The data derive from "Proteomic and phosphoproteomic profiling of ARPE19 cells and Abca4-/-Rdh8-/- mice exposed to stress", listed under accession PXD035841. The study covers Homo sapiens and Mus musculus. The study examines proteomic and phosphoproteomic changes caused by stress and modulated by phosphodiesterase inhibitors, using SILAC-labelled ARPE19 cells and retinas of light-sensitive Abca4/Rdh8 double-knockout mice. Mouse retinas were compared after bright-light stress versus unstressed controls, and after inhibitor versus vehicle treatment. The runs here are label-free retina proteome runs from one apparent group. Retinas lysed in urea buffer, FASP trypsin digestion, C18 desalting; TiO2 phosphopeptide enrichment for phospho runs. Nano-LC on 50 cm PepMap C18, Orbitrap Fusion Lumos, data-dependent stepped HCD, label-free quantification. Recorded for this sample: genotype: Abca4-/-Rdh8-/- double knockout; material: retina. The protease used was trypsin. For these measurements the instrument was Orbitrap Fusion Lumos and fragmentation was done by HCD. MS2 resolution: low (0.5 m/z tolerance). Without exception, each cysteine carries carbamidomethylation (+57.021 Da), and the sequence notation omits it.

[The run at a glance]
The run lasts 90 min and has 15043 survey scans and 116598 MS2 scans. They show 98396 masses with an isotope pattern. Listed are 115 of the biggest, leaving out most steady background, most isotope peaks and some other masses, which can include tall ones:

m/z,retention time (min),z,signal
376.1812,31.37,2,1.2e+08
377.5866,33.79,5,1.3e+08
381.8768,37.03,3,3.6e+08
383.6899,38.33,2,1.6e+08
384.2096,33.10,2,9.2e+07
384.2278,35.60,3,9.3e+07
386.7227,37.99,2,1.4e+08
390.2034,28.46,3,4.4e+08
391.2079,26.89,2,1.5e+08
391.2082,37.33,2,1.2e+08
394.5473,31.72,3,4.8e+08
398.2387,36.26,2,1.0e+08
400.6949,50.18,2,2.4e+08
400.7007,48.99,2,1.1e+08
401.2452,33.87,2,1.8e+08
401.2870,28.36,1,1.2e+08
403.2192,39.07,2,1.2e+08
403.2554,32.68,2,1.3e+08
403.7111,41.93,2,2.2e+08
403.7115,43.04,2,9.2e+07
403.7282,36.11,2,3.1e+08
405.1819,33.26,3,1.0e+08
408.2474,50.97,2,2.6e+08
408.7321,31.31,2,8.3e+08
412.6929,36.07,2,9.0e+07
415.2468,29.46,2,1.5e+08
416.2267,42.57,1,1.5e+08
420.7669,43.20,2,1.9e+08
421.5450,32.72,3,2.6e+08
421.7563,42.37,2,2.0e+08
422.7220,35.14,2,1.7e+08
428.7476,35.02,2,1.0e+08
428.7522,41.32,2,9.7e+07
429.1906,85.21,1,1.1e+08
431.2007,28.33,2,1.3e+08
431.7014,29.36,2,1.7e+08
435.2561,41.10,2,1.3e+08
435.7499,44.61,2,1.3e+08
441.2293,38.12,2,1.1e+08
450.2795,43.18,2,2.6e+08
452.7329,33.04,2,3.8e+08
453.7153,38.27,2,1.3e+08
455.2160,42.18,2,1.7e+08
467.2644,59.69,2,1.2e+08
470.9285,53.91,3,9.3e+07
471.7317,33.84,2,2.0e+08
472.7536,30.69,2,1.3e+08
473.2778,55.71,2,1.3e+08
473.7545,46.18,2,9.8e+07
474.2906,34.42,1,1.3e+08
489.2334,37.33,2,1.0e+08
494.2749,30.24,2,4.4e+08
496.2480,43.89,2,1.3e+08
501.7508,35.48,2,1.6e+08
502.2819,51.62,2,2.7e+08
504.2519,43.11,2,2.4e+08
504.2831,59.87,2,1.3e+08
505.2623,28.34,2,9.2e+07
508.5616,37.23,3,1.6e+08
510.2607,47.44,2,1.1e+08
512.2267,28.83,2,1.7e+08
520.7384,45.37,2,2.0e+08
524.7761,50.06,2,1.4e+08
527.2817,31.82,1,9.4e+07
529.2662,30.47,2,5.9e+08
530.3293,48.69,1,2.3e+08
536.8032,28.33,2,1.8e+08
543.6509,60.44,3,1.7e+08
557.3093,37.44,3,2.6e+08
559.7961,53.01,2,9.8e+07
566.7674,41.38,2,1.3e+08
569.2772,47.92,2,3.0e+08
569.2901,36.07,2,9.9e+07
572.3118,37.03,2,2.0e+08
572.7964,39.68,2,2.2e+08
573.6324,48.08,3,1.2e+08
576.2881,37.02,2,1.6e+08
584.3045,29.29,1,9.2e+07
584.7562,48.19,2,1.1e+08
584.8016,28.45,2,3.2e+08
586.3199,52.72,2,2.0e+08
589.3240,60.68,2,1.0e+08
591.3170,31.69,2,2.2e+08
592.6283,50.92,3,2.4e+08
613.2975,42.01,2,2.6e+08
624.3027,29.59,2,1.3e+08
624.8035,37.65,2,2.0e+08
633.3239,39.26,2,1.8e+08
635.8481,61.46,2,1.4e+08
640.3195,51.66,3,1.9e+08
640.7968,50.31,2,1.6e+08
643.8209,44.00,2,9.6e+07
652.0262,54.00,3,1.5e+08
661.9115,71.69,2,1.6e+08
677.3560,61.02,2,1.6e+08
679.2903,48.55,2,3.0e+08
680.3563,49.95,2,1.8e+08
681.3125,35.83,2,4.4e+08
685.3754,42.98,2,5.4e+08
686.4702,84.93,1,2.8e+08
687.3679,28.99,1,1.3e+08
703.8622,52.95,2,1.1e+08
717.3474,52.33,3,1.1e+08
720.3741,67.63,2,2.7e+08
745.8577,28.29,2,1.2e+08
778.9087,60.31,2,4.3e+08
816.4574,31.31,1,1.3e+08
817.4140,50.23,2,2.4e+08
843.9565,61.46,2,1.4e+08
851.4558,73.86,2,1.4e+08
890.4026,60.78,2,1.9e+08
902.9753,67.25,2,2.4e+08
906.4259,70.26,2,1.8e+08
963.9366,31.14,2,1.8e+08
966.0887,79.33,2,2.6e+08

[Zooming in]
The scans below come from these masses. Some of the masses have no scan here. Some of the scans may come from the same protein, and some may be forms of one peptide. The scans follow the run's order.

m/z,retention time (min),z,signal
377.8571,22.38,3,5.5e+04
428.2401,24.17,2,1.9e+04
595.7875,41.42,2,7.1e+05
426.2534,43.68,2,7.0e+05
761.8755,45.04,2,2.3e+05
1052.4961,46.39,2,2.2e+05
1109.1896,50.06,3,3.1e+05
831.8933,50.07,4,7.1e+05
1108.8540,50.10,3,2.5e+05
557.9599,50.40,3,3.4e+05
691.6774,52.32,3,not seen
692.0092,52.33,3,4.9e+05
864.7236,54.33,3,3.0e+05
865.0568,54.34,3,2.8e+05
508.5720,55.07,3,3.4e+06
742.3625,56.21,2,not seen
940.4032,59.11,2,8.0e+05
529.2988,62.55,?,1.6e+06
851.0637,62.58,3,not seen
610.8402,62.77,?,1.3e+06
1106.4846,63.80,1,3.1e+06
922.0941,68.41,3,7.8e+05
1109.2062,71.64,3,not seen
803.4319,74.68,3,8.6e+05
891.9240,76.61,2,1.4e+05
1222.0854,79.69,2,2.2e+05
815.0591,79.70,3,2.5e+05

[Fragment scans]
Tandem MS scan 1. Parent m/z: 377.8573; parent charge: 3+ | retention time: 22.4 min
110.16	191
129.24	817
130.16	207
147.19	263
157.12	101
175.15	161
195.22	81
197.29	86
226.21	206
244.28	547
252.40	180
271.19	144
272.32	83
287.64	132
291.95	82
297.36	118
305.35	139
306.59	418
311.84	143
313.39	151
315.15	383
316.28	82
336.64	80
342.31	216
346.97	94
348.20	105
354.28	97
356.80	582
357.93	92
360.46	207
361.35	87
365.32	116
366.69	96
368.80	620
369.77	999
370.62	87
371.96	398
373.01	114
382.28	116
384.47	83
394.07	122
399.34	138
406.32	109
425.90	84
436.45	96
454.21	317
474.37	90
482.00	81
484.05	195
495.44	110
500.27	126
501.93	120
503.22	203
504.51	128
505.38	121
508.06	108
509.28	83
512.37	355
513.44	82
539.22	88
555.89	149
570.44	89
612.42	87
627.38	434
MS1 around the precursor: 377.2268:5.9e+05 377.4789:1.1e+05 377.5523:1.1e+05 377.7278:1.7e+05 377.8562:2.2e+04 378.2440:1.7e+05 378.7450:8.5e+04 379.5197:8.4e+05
Peak identities: 175.15 y1, 252.40 y4²⁺, 315.15 b5²⁺, 500.27 b4, 501.93 y8²⁺, 503.22 y4
What it could be: {"EEIQEIQSR": "60%"}
Protein: Tripartite motif-containing protein 10 (TRIM10, Q9UDY6, Homo sapiens), if the peptide is right

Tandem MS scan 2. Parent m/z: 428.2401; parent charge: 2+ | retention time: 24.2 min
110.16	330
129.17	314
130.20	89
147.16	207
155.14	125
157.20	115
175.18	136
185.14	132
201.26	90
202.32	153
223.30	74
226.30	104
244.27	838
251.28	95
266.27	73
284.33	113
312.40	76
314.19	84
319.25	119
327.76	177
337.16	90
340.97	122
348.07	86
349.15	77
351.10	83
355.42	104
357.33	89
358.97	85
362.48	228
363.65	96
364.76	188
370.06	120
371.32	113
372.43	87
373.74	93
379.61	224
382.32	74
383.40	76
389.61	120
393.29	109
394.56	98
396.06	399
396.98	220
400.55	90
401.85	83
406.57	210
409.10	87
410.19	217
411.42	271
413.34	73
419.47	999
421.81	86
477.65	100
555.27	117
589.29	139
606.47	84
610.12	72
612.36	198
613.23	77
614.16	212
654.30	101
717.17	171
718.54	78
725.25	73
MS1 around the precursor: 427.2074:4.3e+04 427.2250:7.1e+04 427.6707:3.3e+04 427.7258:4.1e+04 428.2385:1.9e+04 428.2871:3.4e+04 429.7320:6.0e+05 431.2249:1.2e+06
Peak identities: 129.17 y1-H2O, 147.16 y1, 244.27 y2 or b2, 382.32 b3-H2O, 383.40 b3-NH3, 419.47 precursor-H2O²⁺, 612.36 y5 or b5
What it could be: {"KDRDPPK": "70%", "SNVTAVHK": "15%"}
Protein: Centrosomal protein of 164 kDa (CEP164, Q9UPV0, Homo sapiens), if the peptide is right

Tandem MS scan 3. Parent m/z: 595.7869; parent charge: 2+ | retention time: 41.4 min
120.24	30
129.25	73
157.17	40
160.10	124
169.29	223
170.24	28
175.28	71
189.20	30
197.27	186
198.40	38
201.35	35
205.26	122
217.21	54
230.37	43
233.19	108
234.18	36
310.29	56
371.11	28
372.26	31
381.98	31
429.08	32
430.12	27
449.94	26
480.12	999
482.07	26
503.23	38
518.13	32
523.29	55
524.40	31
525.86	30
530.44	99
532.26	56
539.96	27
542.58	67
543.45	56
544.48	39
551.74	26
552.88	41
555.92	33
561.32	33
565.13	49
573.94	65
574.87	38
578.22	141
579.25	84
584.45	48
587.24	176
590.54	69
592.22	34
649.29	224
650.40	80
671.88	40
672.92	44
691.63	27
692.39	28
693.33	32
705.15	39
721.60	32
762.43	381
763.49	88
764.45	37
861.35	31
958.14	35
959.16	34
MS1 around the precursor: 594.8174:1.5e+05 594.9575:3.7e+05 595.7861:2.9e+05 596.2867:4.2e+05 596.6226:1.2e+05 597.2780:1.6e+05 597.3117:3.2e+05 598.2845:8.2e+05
Peak identities: 157.17 y1-H2O, 175.28 y1, 205.26 a2, 233.19 b2, 480.12 y8²⁺, 530.44 y9²⁺, 561.32 y4-NH3, 578.22 y4, 649.29 y5, 650.40 y5 M+1, 762.43 y6, 763.49 y6 M+1, 861.35 y7
What it could be: {"MTPVLACQDR": "99%"}
Protein: a variant or close relative of BBSome complex member BBS7 (Bbs7, Q8K2G4)

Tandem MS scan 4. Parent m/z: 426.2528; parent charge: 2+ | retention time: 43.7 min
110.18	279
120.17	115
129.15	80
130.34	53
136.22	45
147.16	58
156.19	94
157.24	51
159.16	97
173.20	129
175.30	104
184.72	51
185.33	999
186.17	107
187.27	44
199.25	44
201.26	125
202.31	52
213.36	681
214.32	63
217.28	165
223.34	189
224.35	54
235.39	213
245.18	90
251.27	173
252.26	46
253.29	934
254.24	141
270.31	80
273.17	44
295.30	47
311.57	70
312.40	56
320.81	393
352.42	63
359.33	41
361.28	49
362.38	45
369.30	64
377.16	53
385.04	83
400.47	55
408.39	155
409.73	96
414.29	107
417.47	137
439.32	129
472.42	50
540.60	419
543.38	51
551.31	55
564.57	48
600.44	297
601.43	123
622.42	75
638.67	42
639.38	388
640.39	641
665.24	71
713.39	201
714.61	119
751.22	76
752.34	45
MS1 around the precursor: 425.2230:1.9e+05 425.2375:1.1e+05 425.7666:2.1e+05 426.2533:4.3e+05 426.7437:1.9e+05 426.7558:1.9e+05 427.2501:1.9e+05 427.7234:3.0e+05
Peak identities: 110.18 immonium H, 156.19 y1, 185.33 a2, 213.36 b2, 235.39 y2-H2O, 253.29 y2, 352.42 y3, 417.47 precursor-H2O²⁺, 439.32 y4, 472.42 a5, 540.60 y5, 639.38 y6
What it could be: {"VLVTSVPH": "99%"}
Protein: Regulator of G-protein signaling 9 (Rgs9, O54828)

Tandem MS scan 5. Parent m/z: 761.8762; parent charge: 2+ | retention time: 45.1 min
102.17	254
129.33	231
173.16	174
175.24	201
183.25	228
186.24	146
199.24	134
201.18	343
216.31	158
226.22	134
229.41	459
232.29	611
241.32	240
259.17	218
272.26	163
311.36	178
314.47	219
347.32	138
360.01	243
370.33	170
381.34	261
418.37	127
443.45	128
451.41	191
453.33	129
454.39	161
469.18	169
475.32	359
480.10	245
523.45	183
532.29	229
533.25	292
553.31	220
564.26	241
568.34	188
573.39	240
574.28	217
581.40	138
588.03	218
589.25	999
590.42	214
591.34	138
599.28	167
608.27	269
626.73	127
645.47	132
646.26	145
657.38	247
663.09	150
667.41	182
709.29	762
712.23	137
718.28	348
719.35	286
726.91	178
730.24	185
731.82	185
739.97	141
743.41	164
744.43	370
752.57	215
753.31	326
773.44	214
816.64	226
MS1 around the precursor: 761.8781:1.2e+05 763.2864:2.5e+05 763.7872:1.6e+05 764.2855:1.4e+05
Peak identities: 102.17 a1, 173.16 a2, 201.18 b2, 272.26 b3, 381.34 y3, 469.18 b5-H2O or y8²⁺, 480.10 y4, 568.34 b6-H2O, 608.27 y5, 709.29 y6, 753.31 precursor-H2O²⁺
What it could be: {"EAANTVDITQVM[Oxidation]SK": "99%"}
Protein: a variant or close relative of Regulator of G-protein signaling 9 (Rgs9, O54828)

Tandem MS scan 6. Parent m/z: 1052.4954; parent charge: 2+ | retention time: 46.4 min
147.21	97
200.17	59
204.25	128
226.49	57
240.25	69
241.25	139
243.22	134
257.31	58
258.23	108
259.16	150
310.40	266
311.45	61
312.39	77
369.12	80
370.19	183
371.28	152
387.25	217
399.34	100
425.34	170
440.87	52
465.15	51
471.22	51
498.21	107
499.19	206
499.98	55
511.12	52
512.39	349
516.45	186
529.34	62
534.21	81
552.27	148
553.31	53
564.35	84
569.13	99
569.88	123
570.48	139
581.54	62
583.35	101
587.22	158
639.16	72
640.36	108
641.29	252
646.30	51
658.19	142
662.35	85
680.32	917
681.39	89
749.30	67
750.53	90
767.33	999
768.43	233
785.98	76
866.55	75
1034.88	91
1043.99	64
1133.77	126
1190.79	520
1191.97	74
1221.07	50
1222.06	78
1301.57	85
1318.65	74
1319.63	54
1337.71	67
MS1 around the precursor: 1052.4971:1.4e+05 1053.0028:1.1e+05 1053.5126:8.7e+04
Peak identities: 147.21 y1, 240.25 b2-H2O, 241.25 b2-NH3, 258.23 b2, 310.40 y2, 369.12 b3-H2O, 370.19 b3-NH3, 387.25 b3, 425.34 y3, 498.21 b4-H2O, 499.19 b4-NH3, 512.39 y4, 516.45 b4, 570.48 b5-NH3, 583.35 y5, 587.22 b5, 640.36 b6-H2O, 641.29 b6-NH3, 658.19 b6, 662.35 y6-H2O, 680.32 y6, 681.39 y6 M+1, 750.53 y7-NH3 or y15-H2O²⁺, 767.33 y7, 785.98 y16-H2O²⁺, 866.55 y8, 1133.77 y11, 1190.79 y12, 1191.97 y12 M+1, 1318.65 y13, 1337.71 b13
What it could be: {"QEEEAAQQGPAVVSPASDYK": "99%"}
Protein: Sperm-associated antigen 7 (Spag7, Q7TNE3)

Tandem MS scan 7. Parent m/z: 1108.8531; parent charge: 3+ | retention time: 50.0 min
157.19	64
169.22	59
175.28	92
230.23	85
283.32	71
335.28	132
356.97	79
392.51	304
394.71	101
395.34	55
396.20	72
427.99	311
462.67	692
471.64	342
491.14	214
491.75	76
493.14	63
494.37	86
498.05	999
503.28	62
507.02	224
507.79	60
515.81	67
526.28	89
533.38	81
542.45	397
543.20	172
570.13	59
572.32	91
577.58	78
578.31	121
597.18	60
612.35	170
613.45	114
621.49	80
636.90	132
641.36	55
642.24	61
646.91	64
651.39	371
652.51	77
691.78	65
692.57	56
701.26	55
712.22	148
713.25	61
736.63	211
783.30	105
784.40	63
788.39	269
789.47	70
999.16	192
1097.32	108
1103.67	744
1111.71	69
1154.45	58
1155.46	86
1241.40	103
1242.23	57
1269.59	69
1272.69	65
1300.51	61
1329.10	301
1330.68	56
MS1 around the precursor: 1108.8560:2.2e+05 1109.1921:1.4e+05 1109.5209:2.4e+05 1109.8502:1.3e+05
Peak identities: 157.19 y1-H2O, 175.28 y1, 335.28 y2, 356.97 b8²⁺, 392.51 b9²⁺, 394.71 y6²⁺, 396.20 b4, 427.99 b10²⁺, 471.64 b11²⁺, 491.14 y4, 507.02 b12²⁺, 515.81 y8²⁺, 542.45 b13²⁺, 570.13 b6, 572.32 y9²⁺, 621.49 b15²⁺, 636.90 y10²⁺, 641.36 b7, 651.39 y5, 652.51 y5 M+1, 712.22 b8, 736.63 y12²⁺, 783.30 b9, 784.40 b9 M+1, 788.39 y6, 789.47 y6 M+1, 999.16 y19²⁺, 1154.45 b14, 1241.40 b15, 1242.23 b15 M+1, 1272.69 y10, 1329.10 b30-H2O²⁺ or b30-NH3²⁺
What it could be: {"RPAASSAAAASAAASSPAGGGGEAQELLEHCGVCR": "99%"}
Protein: Transcription intermediary factor 1-beta (Trim28, Q62318)

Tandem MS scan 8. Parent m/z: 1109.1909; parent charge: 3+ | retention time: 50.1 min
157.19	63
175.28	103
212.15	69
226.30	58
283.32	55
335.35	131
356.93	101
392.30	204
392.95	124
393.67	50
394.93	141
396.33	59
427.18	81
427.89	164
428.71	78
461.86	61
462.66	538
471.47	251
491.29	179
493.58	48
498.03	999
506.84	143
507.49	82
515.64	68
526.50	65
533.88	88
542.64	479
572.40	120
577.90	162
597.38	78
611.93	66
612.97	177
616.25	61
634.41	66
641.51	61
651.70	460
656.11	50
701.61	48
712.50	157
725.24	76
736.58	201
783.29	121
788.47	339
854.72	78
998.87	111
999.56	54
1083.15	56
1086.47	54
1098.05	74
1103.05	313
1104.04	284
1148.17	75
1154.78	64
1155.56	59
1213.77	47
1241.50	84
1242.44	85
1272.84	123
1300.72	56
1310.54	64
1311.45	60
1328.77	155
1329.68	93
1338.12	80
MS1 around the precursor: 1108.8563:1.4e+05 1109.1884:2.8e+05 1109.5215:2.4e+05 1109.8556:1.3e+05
Peak identities: 157.19 y1-H2O, 175.28 y1, 226.30 a2, 335.35 y2, 356.93 b8²⁺, 392.30 b9²⁺, 394.93 y6²⁺, 396.33 b4, 427.89 b10²⁺, 471.47 b11²⁺, 491.29 y4, 498.03 b12-H2O²⁺, 506.84 b12²⁺, 542.64 b13²⁺, 572.40 y9²⁺, 577.90 b14²⁺, 641.51 b7, 651.70 y5, 712.50 b8, 736.58 y12²⁺, 783.29 b9, 788.47 y6, 998.87 y19²⁺, 1103.05 precursor-H2O³⁺, 1154.78 b14, 1213.77 a15, 1241.50 b15, 1272.84 y10, 1328.77 b16, 1329.68 b16 M+1, 1338.12 b30²⁺
What it could be: {"RPAASSAAAASAAASSPAGGGGEAQELLEHCGVCR via the M+1 peak": "85%"}
Protein: Transcription intermediary factor 1-beta (Trim28, Q62318)

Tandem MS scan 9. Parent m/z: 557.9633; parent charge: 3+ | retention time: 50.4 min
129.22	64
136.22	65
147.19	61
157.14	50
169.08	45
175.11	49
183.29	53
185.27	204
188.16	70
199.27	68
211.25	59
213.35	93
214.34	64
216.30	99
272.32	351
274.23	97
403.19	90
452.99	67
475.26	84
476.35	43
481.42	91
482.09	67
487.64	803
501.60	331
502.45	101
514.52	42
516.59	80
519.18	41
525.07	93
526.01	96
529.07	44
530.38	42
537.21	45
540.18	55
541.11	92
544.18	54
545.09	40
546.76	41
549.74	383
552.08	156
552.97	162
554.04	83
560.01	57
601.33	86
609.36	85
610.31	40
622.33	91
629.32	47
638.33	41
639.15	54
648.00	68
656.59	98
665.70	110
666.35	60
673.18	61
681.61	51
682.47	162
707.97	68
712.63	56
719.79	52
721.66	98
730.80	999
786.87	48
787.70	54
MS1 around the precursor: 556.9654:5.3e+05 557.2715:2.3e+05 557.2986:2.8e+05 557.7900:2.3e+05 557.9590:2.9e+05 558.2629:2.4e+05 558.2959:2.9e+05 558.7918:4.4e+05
Peak identities: 136.22 immonium Y, 157.14 y1-H2O, 175.11 y1, 272.32 y2, 452.99 y7²⁺, 516.59 y8²⁺, 541.11 b9²⁺, 622.33 b10²⁺ or b5-NH3
What it could be: {"MTIRHQGQQYRPR via the M+1 peak": "50%"}
Protein: Regulator of G-protein signaling 9 (Rgs9, O54828), if the peptide is right

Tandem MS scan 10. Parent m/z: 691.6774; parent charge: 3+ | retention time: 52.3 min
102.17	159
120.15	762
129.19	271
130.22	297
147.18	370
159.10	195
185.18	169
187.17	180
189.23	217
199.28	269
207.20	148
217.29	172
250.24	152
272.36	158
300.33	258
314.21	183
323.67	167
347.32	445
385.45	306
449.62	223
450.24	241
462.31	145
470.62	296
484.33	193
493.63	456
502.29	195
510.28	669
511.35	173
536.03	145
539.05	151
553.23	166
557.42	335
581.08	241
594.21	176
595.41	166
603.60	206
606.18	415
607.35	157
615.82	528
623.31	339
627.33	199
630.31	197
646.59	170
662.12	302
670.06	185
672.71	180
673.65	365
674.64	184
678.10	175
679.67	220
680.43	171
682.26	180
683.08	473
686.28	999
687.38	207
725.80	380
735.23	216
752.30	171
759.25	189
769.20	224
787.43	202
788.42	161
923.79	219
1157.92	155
Peak identities: 120.15 immonium F, 129.19 a1 or y1-H2O, 130.22 y1-NH3, 147.18 y1, 347.32 y3, 462.31 y8²⁺, 502.29 b9²⁺, 510.28 y4, 511.35 y4 M+1, 536.03 y9²⁺, 557.42 b5, 623.31 y5, 725.80 b13²⁺, 752.30 y6, 759.25 y13²⁺, 787.43 b7, 923.79 y8
What it could be: {"RLEASETESFGNEIYTVK": "99%"}
Protein: mRNA cap guanine-N(7) methyltransferase (Rnmt, Q9D0L8)

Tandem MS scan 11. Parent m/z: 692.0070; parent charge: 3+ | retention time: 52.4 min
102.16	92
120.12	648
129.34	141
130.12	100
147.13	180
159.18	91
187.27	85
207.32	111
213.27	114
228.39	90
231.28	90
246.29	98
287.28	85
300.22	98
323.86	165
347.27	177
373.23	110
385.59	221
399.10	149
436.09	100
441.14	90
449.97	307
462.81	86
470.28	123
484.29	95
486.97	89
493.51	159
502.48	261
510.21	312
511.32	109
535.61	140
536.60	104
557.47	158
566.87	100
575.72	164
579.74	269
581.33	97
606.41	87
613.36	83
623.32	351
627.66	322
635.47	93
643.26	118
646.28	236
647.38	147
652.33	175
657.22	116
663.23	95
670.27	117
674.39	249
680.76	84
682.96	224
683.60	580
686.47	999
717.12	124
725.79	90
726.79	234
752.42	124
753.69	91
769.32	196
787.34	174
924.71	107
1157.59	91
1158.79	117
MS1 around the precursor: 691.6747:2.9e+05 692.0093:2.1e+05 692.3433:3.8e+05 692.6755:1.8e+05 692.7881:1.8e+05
Against scan 10, this peptide measures about 0.99 Da heavier. The peaks in common include that scan's b7, b9²⁺, y1, y3, y4, y5, y6 and y8²⁺.
Peak identities: 120.12 immonium F, 147.13 y1, 246.29 y2, 347.27 y3, 399.10 b3, 462.81 y8²⁺, 470.28 b4, 502.48 b9²⁺, 510.21 y4, 511.32 y4 M+1, 557.47 b5, 566.87 b10-H2O²⁺, 575.72 b10²⁺, 579.74 y10²⁺, 606.41 y5-NH3, 623.32 y5, 726.79 b13²⁺, 752.42 y6, 769.32 b7-H2O, 787.34 b7
What it could be: {"RLEASETESFGN[Deamidated]EIYTVK": "80%", "RLEASETESFGNEIYTVK via the M+1 peak": "15%"}
Protein: mRNA cap guanine-N(7) methyltransferase (Rnmt, Q9D0L8)

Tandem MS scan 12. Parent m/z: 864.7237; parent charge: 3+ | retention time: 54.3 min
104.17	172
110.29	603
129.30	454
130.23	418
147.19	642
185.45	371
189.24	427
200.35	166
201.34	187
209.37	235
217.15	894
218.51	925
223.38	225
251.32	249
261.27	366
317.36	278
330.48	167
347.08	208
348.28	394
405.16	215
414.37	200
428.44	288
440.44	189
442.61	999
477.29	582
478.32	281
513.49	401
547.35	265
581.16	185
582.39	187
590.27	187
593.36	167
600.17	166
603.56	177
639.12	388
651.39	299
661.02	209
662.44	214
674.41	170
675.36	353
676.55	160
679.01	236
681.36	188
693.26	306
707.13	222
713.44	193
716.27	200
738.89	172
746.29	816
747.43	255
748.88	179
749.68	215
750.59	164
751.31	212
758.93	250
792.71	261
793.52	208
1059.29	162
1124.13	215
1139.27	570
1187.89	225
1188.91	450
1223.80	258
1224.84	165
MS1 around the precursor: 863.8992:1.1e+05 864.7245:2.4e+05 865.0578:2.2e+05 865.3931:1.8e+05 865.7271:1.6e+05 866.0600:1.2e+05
Peak identities: 104.17 immonium M, 110.29 immonium H, 129.30 y1-H2O, 147.19 y1, 189.24 a2, 217.15 b2, 218.51 y2, 317.36 y3, 348.28 b3, 442.61 y8²⁺, 477.29 b4, 513.49 y10²⁺, 547.35 y5, 590.27 b5-H2O or b10²⁺, 593.36 y16³⁺, 639.12 y17³⁺, 675.36 y6, 676.55 y6 M+1, 746.29 y7, 747.43 y7 M+1, 751.31 y14²⁺, 1188.91 y21²⁺, 1223.80 b22²⁺
What it could be: {"SEMEMAHLYSLCDAAHAQTEVAK": "99%"}
Protein: Mitochondrial import receptor subunit TOM70 (Tomm70, Q9CZW5)

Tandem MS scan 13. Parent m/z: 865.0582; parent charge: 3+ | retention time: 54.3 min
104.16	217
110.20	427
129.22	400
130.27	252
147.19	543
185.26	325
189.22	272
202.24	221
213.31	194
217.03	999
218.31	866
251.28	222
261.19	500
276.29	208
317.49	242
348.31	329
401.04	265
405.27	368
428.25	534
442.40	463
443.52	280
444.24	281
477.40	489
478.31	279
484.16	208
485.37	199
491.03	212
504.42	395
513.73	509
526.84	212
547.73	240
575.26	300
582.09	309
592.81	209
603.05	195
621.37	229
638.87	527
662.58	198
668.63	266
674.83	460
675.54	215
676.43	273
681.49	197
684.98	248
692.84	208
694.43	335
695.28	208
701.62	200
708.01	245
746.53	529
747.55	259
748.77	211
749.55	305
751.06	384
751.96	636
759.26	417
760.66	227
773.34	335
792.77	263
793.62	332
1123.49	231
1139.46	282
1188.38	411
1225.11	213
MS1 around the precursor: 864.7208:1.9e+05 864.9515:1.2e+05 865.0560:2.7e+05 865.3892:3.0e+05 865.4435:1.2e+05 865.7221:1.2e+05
Peak identities: 104.16 immonium M, 110.20 immonium H, 129.22 y1-H2O, 147.19 y1, 189.22 a2, 217.03 b2, 218.31 y2, 317.49 y3, 348.31 b3, 442.40 y8²⁺, 477.40 b4, 638.87 y17³⁺, 662.58 y18³⁺, 675.54 y6, 746.53 y7, 747.55 y7 M+1, 751.06 y14²⁺, 792.77 b21³⁺ or y21³⁺, 1123.49 y20²⁺, 1188.38 b21²⁺
What it could be: {"SEMEMAHLYSLCDAAHAQTEVAK via the M+1 peak": "85%", "SEMEMAHLYSLCDAAHAQ[Deamidated]TEVAK": "5%"}
Protein: Mitochondrial import receptor subunit TOM70 (Tomm70, Q9CZW5)

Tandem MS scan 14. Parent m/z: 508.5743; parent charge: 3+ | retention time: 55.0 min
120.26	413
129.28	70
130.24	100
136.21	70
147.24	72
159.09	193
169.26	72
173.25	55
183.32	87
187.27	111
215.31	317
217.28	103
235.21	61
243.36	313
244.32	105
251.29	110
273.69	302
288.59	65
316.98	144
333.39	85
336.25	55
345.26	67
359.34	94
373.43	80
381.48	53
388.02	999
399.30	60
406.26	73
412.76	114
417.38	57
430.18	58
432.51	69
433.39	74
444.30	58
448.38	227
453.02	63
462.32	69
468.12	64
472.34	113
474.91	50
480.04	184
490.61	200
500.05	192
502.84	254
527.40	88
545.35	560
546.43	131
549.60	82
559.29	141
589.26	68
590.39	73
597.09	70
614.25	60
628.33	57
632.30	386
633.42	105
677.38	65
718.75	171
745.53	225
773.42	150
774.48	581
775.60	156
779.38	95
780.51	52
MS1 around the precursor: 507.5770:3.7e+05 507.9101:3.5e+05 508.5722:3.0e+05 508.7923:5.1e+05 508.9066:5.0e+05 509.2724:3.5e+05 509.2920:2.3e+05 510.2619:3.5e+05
Peak identities: 147.24 y1, 345.26 a3, 468.12 b4-H2O, 632.30 y5, 633.42 y5 M+1, 745.53 b6, 779.38 y6, 780.51 y6 M+1
What it could be: {"EQDLKMM[Oxidation]EQDLK": "65%", "EQDLKM[Oxidation]MEQDLK": "5%"}
Protein: non-specific serine/threonine protein kinase (Gm5891, Q3UT86), if the peptide is right

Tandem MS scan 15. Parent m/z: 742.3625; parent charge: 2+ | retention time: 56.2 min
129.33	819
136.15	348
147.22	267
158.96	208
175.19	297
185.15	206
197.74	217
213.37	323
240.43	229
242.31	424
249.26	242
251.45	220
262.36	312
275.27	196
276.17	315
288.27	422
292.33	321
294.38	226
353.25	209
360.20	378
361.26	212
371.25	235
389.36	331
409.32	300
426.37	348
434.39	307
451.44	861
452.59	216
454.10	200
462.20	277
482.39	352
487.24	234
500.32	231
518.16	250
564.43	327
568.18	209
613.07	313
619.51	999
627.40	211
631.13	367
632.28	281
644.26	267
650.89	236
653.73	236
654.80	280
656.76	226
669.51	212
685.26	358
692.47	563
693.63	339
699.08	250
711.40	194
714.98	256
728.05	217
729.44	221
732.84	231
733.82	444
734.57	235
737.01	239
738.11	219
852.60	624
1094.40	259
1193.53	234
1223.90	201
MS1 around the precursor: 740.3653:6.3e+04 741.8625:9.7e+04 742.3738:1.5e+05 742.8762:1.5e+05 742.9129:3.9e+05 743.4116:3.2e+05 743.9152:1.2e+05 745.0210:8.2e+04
Peak identities: 136.15 immonium Y, 158.96 b2, 175.19 y1, 242.31 b3-H2O, 288.27 y2, 371.25 b4-H2O, 389.36 b4, 451.44 y3, 452.59 y3 M+1, 500.32 b5-H2O, 518.16 b5, 564.43 y4, 631.13 b6, 692.47 y5, 732.84 precursor-H2O²⁺, 852.60 y6, 1094.40 y8, 1223.90 y9
What it could be: {"GTTEEICQIYLR via the M+1 peak": "90%"}
Protein: Eukaryotic translation initiation factor 3 subunit C (Eif3c, Q8R1B4)

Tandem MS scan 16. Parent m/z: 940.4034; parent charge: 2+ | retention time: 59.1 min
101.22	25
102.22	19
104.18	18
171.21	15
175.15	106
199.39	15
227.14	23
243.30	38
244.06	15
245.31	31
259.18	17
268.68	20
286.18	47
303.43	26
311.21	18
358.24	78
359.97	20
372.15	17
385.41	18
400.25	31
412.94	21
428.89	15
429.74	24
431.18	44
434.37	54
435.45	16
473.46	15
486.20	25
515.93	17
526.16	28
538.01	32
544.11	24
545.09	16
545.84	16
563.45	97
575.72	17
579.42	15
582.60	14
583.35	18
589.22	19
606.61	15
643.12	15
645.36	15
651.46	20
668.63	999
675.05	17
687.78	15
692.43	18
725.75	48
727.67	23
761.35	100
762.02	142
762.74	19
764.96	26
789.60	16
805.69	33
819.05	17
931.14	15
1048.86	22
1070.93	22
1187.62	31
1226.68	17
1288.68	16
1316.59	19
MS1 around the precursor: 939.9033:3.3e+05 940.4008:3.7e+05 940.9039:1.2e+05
Peak identities: 175.15 y1, 286.18 y2-NH3, 303.43 y2, 434.37 y3, 435.45 y3 M+1, 563.45 y4, 668.63 y10²⁺, 761.35 y12²⁺, 805.69 y6, 1187.62 y9-NH3
What it could be: {"[Carbamyl]-AEDADMRNELEEMQR": "85%"}
Protein: Synaptosomal-associated protein 25 (Snap25, P60879)

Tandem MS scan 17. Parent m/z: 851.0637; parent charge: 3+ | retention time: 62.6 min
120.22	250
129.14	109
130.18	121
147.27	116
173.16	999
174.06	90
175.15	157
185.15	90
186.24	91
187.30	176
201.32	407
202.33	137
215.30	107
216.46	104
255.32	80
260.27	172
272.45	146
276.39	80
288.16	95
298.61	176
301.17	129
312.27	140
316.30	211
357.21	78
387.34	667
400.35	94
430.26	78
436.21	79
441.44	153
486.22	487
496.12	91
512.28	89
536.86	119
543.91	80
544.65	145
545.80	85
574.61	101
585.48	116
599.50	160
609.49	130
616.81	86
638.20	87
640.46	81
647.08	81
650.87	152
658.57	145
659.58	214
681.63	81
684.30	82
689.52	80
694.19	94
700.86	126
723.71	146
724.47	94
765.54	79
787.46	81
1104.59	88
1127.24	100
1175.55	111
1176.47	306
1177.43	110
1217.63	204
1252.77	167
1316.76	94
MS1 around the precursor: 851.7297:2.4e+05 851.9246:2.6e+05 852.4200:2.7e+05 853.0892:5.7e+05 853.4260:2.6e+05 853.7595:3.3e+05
Peak identities: 175.15 y1, 185.15 b2-H2O, 288.16 y2, 659.58 y11²⁺, 723.71 y12²⁺, 1104.59 y9, 1175.55 y22²⁺
What it could be: {"MASAASVTSLADEVNCPICQGTLR": "70%"}
Protein: Tripartite motif-containing protein 10 (TRIM10, Q9UDY6, Homo sapiens), if the peptide is right

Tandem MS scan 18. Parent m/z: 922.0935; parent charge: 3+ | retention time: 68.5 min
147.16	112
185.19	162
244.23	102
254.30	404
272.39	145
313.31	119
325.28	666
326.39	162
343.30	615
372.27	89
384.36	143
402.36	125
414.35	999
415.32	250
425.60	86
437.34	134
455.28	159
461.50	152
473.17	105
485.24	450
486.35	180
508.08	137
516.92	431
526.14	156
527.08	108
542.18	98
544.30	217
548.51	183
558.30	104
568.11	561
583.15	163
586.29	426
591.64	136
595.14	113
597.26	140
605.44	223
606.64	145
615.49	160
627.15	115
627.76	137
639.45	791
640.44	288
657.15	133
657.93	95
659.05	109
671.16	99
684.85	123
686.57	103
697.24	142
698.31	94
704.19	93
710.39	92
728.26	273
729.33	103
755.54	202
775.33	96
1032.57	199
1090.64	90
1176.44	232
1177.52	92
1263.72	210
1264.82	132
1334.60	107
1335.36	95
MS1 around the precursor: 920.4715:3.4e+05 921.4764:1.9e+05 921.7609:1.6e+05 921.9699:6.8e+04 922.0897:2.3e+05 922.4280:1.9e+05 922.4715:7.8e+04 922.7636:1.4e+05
Peak identities: no assignments
What it could be: none found

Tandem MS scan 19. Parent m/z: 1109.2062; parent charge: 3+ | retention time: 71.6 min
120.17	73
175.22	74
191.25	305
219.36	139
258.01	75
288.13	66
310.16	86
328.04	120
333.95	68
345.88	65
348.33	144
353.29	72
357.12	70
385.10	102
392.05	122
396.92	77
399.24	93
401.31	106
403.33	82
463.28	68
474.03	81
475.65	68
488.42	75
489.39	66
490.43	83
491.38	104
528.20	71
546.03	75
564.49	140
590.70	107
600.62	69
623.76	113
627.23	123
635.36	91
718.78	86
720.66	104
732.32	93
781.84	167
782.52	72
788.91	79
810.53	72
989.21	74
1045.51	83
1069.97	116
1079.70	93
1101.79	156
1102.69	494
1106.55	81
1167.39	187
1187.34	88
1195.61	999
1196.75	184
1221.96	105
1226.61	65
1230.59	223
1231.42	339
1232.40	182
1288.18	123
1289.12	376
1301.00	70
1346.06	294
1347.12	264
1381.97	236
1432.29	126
Peak identities: 120.17 immonium F, 175.22 y1, 191.25 a2, 219.36 b2, 348.33 b3, 401.31 y3, 463.28 b4, 564.49 b5, 600.62 y5, 635.36 b6, 732.32 b7-H2O, 810.53 y7, 989.21 y18²⁺, 1195.61 y22²⁺, 1221.96 y12, 1288.18 y24²⁺, 1346.06 y25²⁺
What it could be: {"AFEDTADDAGELIEERPPFPAATAPLAQPER via the M+1 peak": "75%"}
Protein: Splicing regulator ARVCF (Arvcf, P98203), if the peptide is right

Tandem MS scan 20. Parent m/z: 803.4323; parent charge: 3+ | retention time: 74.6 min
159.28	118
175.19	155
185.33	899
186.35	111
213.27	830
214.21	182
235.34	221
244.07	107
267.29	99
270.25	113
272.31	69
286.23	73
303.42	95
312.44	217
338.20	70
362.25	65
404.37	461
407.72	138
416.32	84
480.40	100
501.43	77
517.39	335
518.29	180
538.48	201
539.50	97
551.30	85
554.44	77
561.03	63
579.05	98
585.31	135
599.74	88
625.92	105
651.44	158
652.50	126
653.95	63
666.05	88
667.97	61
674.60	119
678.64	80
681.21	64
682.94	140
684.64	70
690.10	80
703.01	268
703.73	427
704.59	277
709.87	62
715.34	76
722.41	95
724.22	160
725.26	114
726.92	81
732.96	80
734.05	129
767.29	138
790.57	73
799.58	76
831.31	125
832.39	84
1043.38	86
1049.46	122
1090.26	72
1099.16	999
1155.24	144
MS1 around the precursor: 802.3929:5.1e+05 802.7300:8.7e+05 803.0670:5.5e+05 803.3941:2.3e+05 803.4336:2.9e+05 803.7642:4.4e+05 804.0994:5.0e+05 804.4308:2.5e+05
Peak identities: 159.28 immonium W, 175.19 y1, 185.33 a2, 213.27 b2, 286.23 y2-NH3, 303.42 y2, 312.44 b3, 404.37 y3, 416.32 y6²⁺, 517.39 y4, 625.92 b13²⁺, 674.60 b14-H2O²⁺, 678.64 y12-H2O²⁺ or b7-H2O, 703.73 y5, 724.22 b15-H2O²⁺, 831.31 y6, 832.39 y6 M+1, 1049.46 y19²⁺, 1155.24 y21²⁺
What it could be: {"VLVTSVPHAMTGGDVLQWITQR": "99%"}
Protein: Regulator of G-protein signaling 9 (Rgs9, O54828)

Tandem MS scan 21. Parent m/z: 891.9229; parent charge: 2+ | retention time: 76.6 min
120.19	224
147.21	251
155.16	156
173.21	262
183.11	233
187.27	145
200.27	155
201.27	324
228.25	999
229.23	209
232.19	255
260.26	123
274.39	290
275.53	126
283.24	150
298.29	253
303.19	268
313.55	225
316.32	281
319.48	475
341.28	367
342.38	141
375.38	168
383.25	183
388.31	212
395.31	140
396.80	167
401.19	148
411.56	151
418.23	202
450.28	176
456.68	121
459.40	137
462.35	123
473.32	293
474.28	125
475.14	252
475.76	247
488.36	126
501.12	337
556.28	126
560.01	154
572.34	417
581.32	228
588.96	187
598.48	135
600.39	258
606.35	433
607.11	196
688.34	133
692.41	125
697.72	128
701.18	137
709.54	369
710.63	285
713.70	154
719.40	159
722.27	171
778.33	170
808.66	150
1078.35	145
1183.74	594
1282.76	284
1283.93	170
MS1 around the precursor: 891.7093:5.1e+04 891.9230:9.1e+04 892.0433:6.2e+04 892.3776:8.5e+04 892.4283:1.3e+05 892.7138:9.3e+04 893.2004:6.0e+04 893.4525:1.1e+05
Peak identities: 120.19 immonium F, 147.21 y1, 200.27 a3, 228.25 b3, 303.19 y3, 341.28 b4, 401.19 y4-NH3, 418.23 y4, 473.32 a5, 475.14 y5, 501.12 b5, 572.34 a6, 600.39 b6, 606.35 y6, 719.40 y7, 1183.74 y11, 1282.76 y12, 1283.93 y12 M+1
What it could be: {"GGILCVDSFDIMGDGVK": "99%"}
Protein: BBSome complex member BBS7 (Bbs7, Q8K2G4)

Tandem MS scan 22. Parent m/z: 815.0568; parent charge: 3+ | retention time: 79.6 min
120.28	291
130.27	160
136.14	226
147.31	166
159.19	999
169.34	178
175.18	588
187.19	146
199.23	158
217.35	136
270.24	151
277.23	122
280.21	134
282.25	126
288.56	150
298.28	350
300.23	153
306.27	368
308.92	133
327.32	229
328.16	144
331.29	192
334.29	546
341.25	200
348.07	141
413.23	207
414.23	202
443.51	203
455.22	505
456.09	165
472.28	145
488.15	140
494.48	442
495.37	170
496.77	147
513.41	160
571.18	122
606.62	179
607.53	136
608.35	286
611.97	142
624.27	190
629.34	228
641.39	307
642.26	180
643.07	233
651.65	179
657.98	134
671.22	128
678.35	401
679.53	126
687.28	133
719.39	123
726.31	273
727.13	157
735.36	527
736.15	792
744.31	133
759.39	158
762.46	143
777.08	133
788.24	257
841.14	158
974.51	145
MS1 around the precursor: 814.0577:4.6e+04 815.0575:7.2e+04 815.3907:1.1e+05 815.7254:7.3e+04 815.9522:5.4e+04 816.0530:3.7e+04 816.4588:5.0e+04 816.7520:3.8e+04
Peak identities: 136.14 immonium Y, 147.31 y1, 159.19 immonium W, 306.27 a2, 331.29 y3, 334.29 b2, 413.23 b3-H2O, 494.48 y4, 495.37 y4 M+1, 651.65 y11²⁺, 678.35 y6, 679.53 y6 M+1, 735.36 y13²⁺, 744.31 b12²⁺, 788.24 b6, 974.51 b7
What it could be: {"FWPTQQWPAEDTDYAIYLAK": "99%"}
Protein: Regulator of G-protein signaling 9 (Rgs9, O54828)

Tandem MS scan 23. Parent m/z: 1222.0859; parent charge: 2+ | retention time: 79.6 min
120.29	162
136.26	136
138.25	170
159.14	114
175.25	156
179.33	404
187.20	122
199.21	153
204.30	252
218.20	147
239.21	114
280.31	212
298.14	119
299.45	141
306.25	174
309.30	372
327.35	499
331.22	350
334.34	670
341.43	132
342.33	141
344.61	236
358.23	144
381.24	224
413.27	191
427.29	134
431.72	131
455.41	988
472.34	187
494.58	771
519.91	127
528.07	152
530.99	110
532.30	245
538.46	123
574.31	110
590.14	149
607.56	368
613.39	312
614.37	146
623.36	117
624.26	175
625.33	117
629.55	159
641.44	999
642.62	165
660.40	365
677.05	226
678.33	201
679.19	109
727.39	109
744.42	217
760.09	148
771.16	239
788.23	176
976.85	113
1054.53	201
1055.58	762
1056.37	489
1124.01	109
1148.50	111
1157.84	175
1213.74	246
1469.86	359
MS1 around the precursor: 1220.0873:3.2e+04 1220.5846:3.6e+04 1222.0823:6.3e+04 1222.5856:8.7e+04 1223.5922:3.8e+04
The same neutral mass as scan 22, at another charge and at about the same time. Shared peaks include that scan's b2, b6, y3, y4 and y6.
Peak identities: 136.26 immonium Y, 159.14 immonium W, 218.20 y2, 306.25 a2, 331.22 y3, 334.34 b2, 413.27 b3-H2O, 494.58 y4, 532.30 b4, 607.56 y5, 660.40 b5, 678.33 y6, 679.19 y6 M+1, 788.23 b6, 1054.53 b8-NH3, 1055.58 y18²⁺, 1469.86 y13
What it could be: {"FWPTQQWPAEDTDYAIYLAK": "99%"}
Protein: Regulator of G-protein signaling 9 (Rgs9, O54828)

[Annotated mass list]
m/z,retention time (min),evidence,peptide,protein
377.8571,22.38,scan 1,EEIQEIQSR (uncertain),"TRIM10, if the peptide is right"
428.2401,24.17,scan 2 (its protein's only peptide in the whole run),KDRDPPK (uncertain),"CEP164, if the peptide is right (rests on one peptide)"
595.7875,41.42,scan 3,MTPVLACQDR,a variant or close relative of Bbs7
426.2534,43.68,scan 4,VLVTSVPH,Rgs9
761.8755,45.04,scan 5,EAANTVDITQVM[Oxidation]SK,a variant or close relative of Rgs9
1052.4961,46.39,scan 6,QEEEAAQQGPAVVSPASDYK,Spag7
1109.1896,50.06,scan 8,RPAASSAAAASAAASSPAGGGGEAQELLEHCGVCR via the M+1 peak,Trim28
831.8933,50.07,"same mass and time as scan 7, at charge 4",RPAASSAAAASAAASSPAGGGGEAQELLEHCGVCR,Trim28
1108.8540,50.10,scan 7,RPAASSAAAASAAASSPAGGGGEAQELLEHCGVCR,Trim28
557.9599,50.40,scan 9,MTIRHQGQQYRPR via the M+1 peak (only a guess),"Rgs9, if the peptide is right"
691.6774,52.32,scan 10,RLEASETESFGNEIYTVK,Rnmt
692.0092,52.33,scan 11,RLEASETESFGN[Deamidated]EIYTVK (uncertain),Rnmt
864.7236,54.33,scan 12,SEMEMAHLYSLCDAAHAQTEVAK,Tomm70
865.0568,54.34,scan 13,SEMEMAHLYSLCDAAHAQTEVAK via the M+1 peak,Tomm70
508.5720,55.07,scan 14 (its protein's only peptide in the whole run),EQDLKMM[Oxidation]EQDLK (uncertain),"non-specific serine/threonine protein kinase (Q3UT86), if the peptide is right (rests on one peptide)"
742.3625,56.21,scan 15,GTTEEICQIYLR via the M+1 peak,Eif3c
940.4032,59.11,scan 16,[Carbamyl]-AEDADMRNELEEMQR,Snap25
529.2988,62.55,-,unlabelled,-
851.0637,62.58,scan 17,MASAASVTSLADEVNCPICQGTLR (uncertain),"TRIM10, if the peptide is right"
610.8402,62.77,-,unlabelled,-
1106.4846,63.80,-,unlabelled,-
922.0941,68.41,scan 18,unlabelled,-
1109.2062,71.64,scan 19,AFEDTADDAGELIEERPPFPAATAPLAQPER via the M+1 peak (uncertain),"Arvcf, if the peptide is right"
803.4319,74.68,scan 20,VLVTSVPHAMTGGDVLQWITQR,Rgs9
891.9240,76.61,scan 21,GGILCVDSFDIMGDGVK,Bbs7
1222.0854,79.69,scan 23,FWPTQQWPAEDTDYAIYLAK,Rgs9
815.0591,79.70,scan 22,FWPTQQWPAEDTDYAIYLAK,Rgs9

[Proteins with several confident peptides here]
- Scans 3 and 21: 2 peptides of BBSome complex member BBS7 (Bbs7, Q8K2G4) or of its close relatives.
- Scans 4, 5, 20, 22 and 23: 4 peptides of Regulator of G-protein signaling 9 (Rgs9, O54828) or of its close relatives. Scan 9 may belong here too.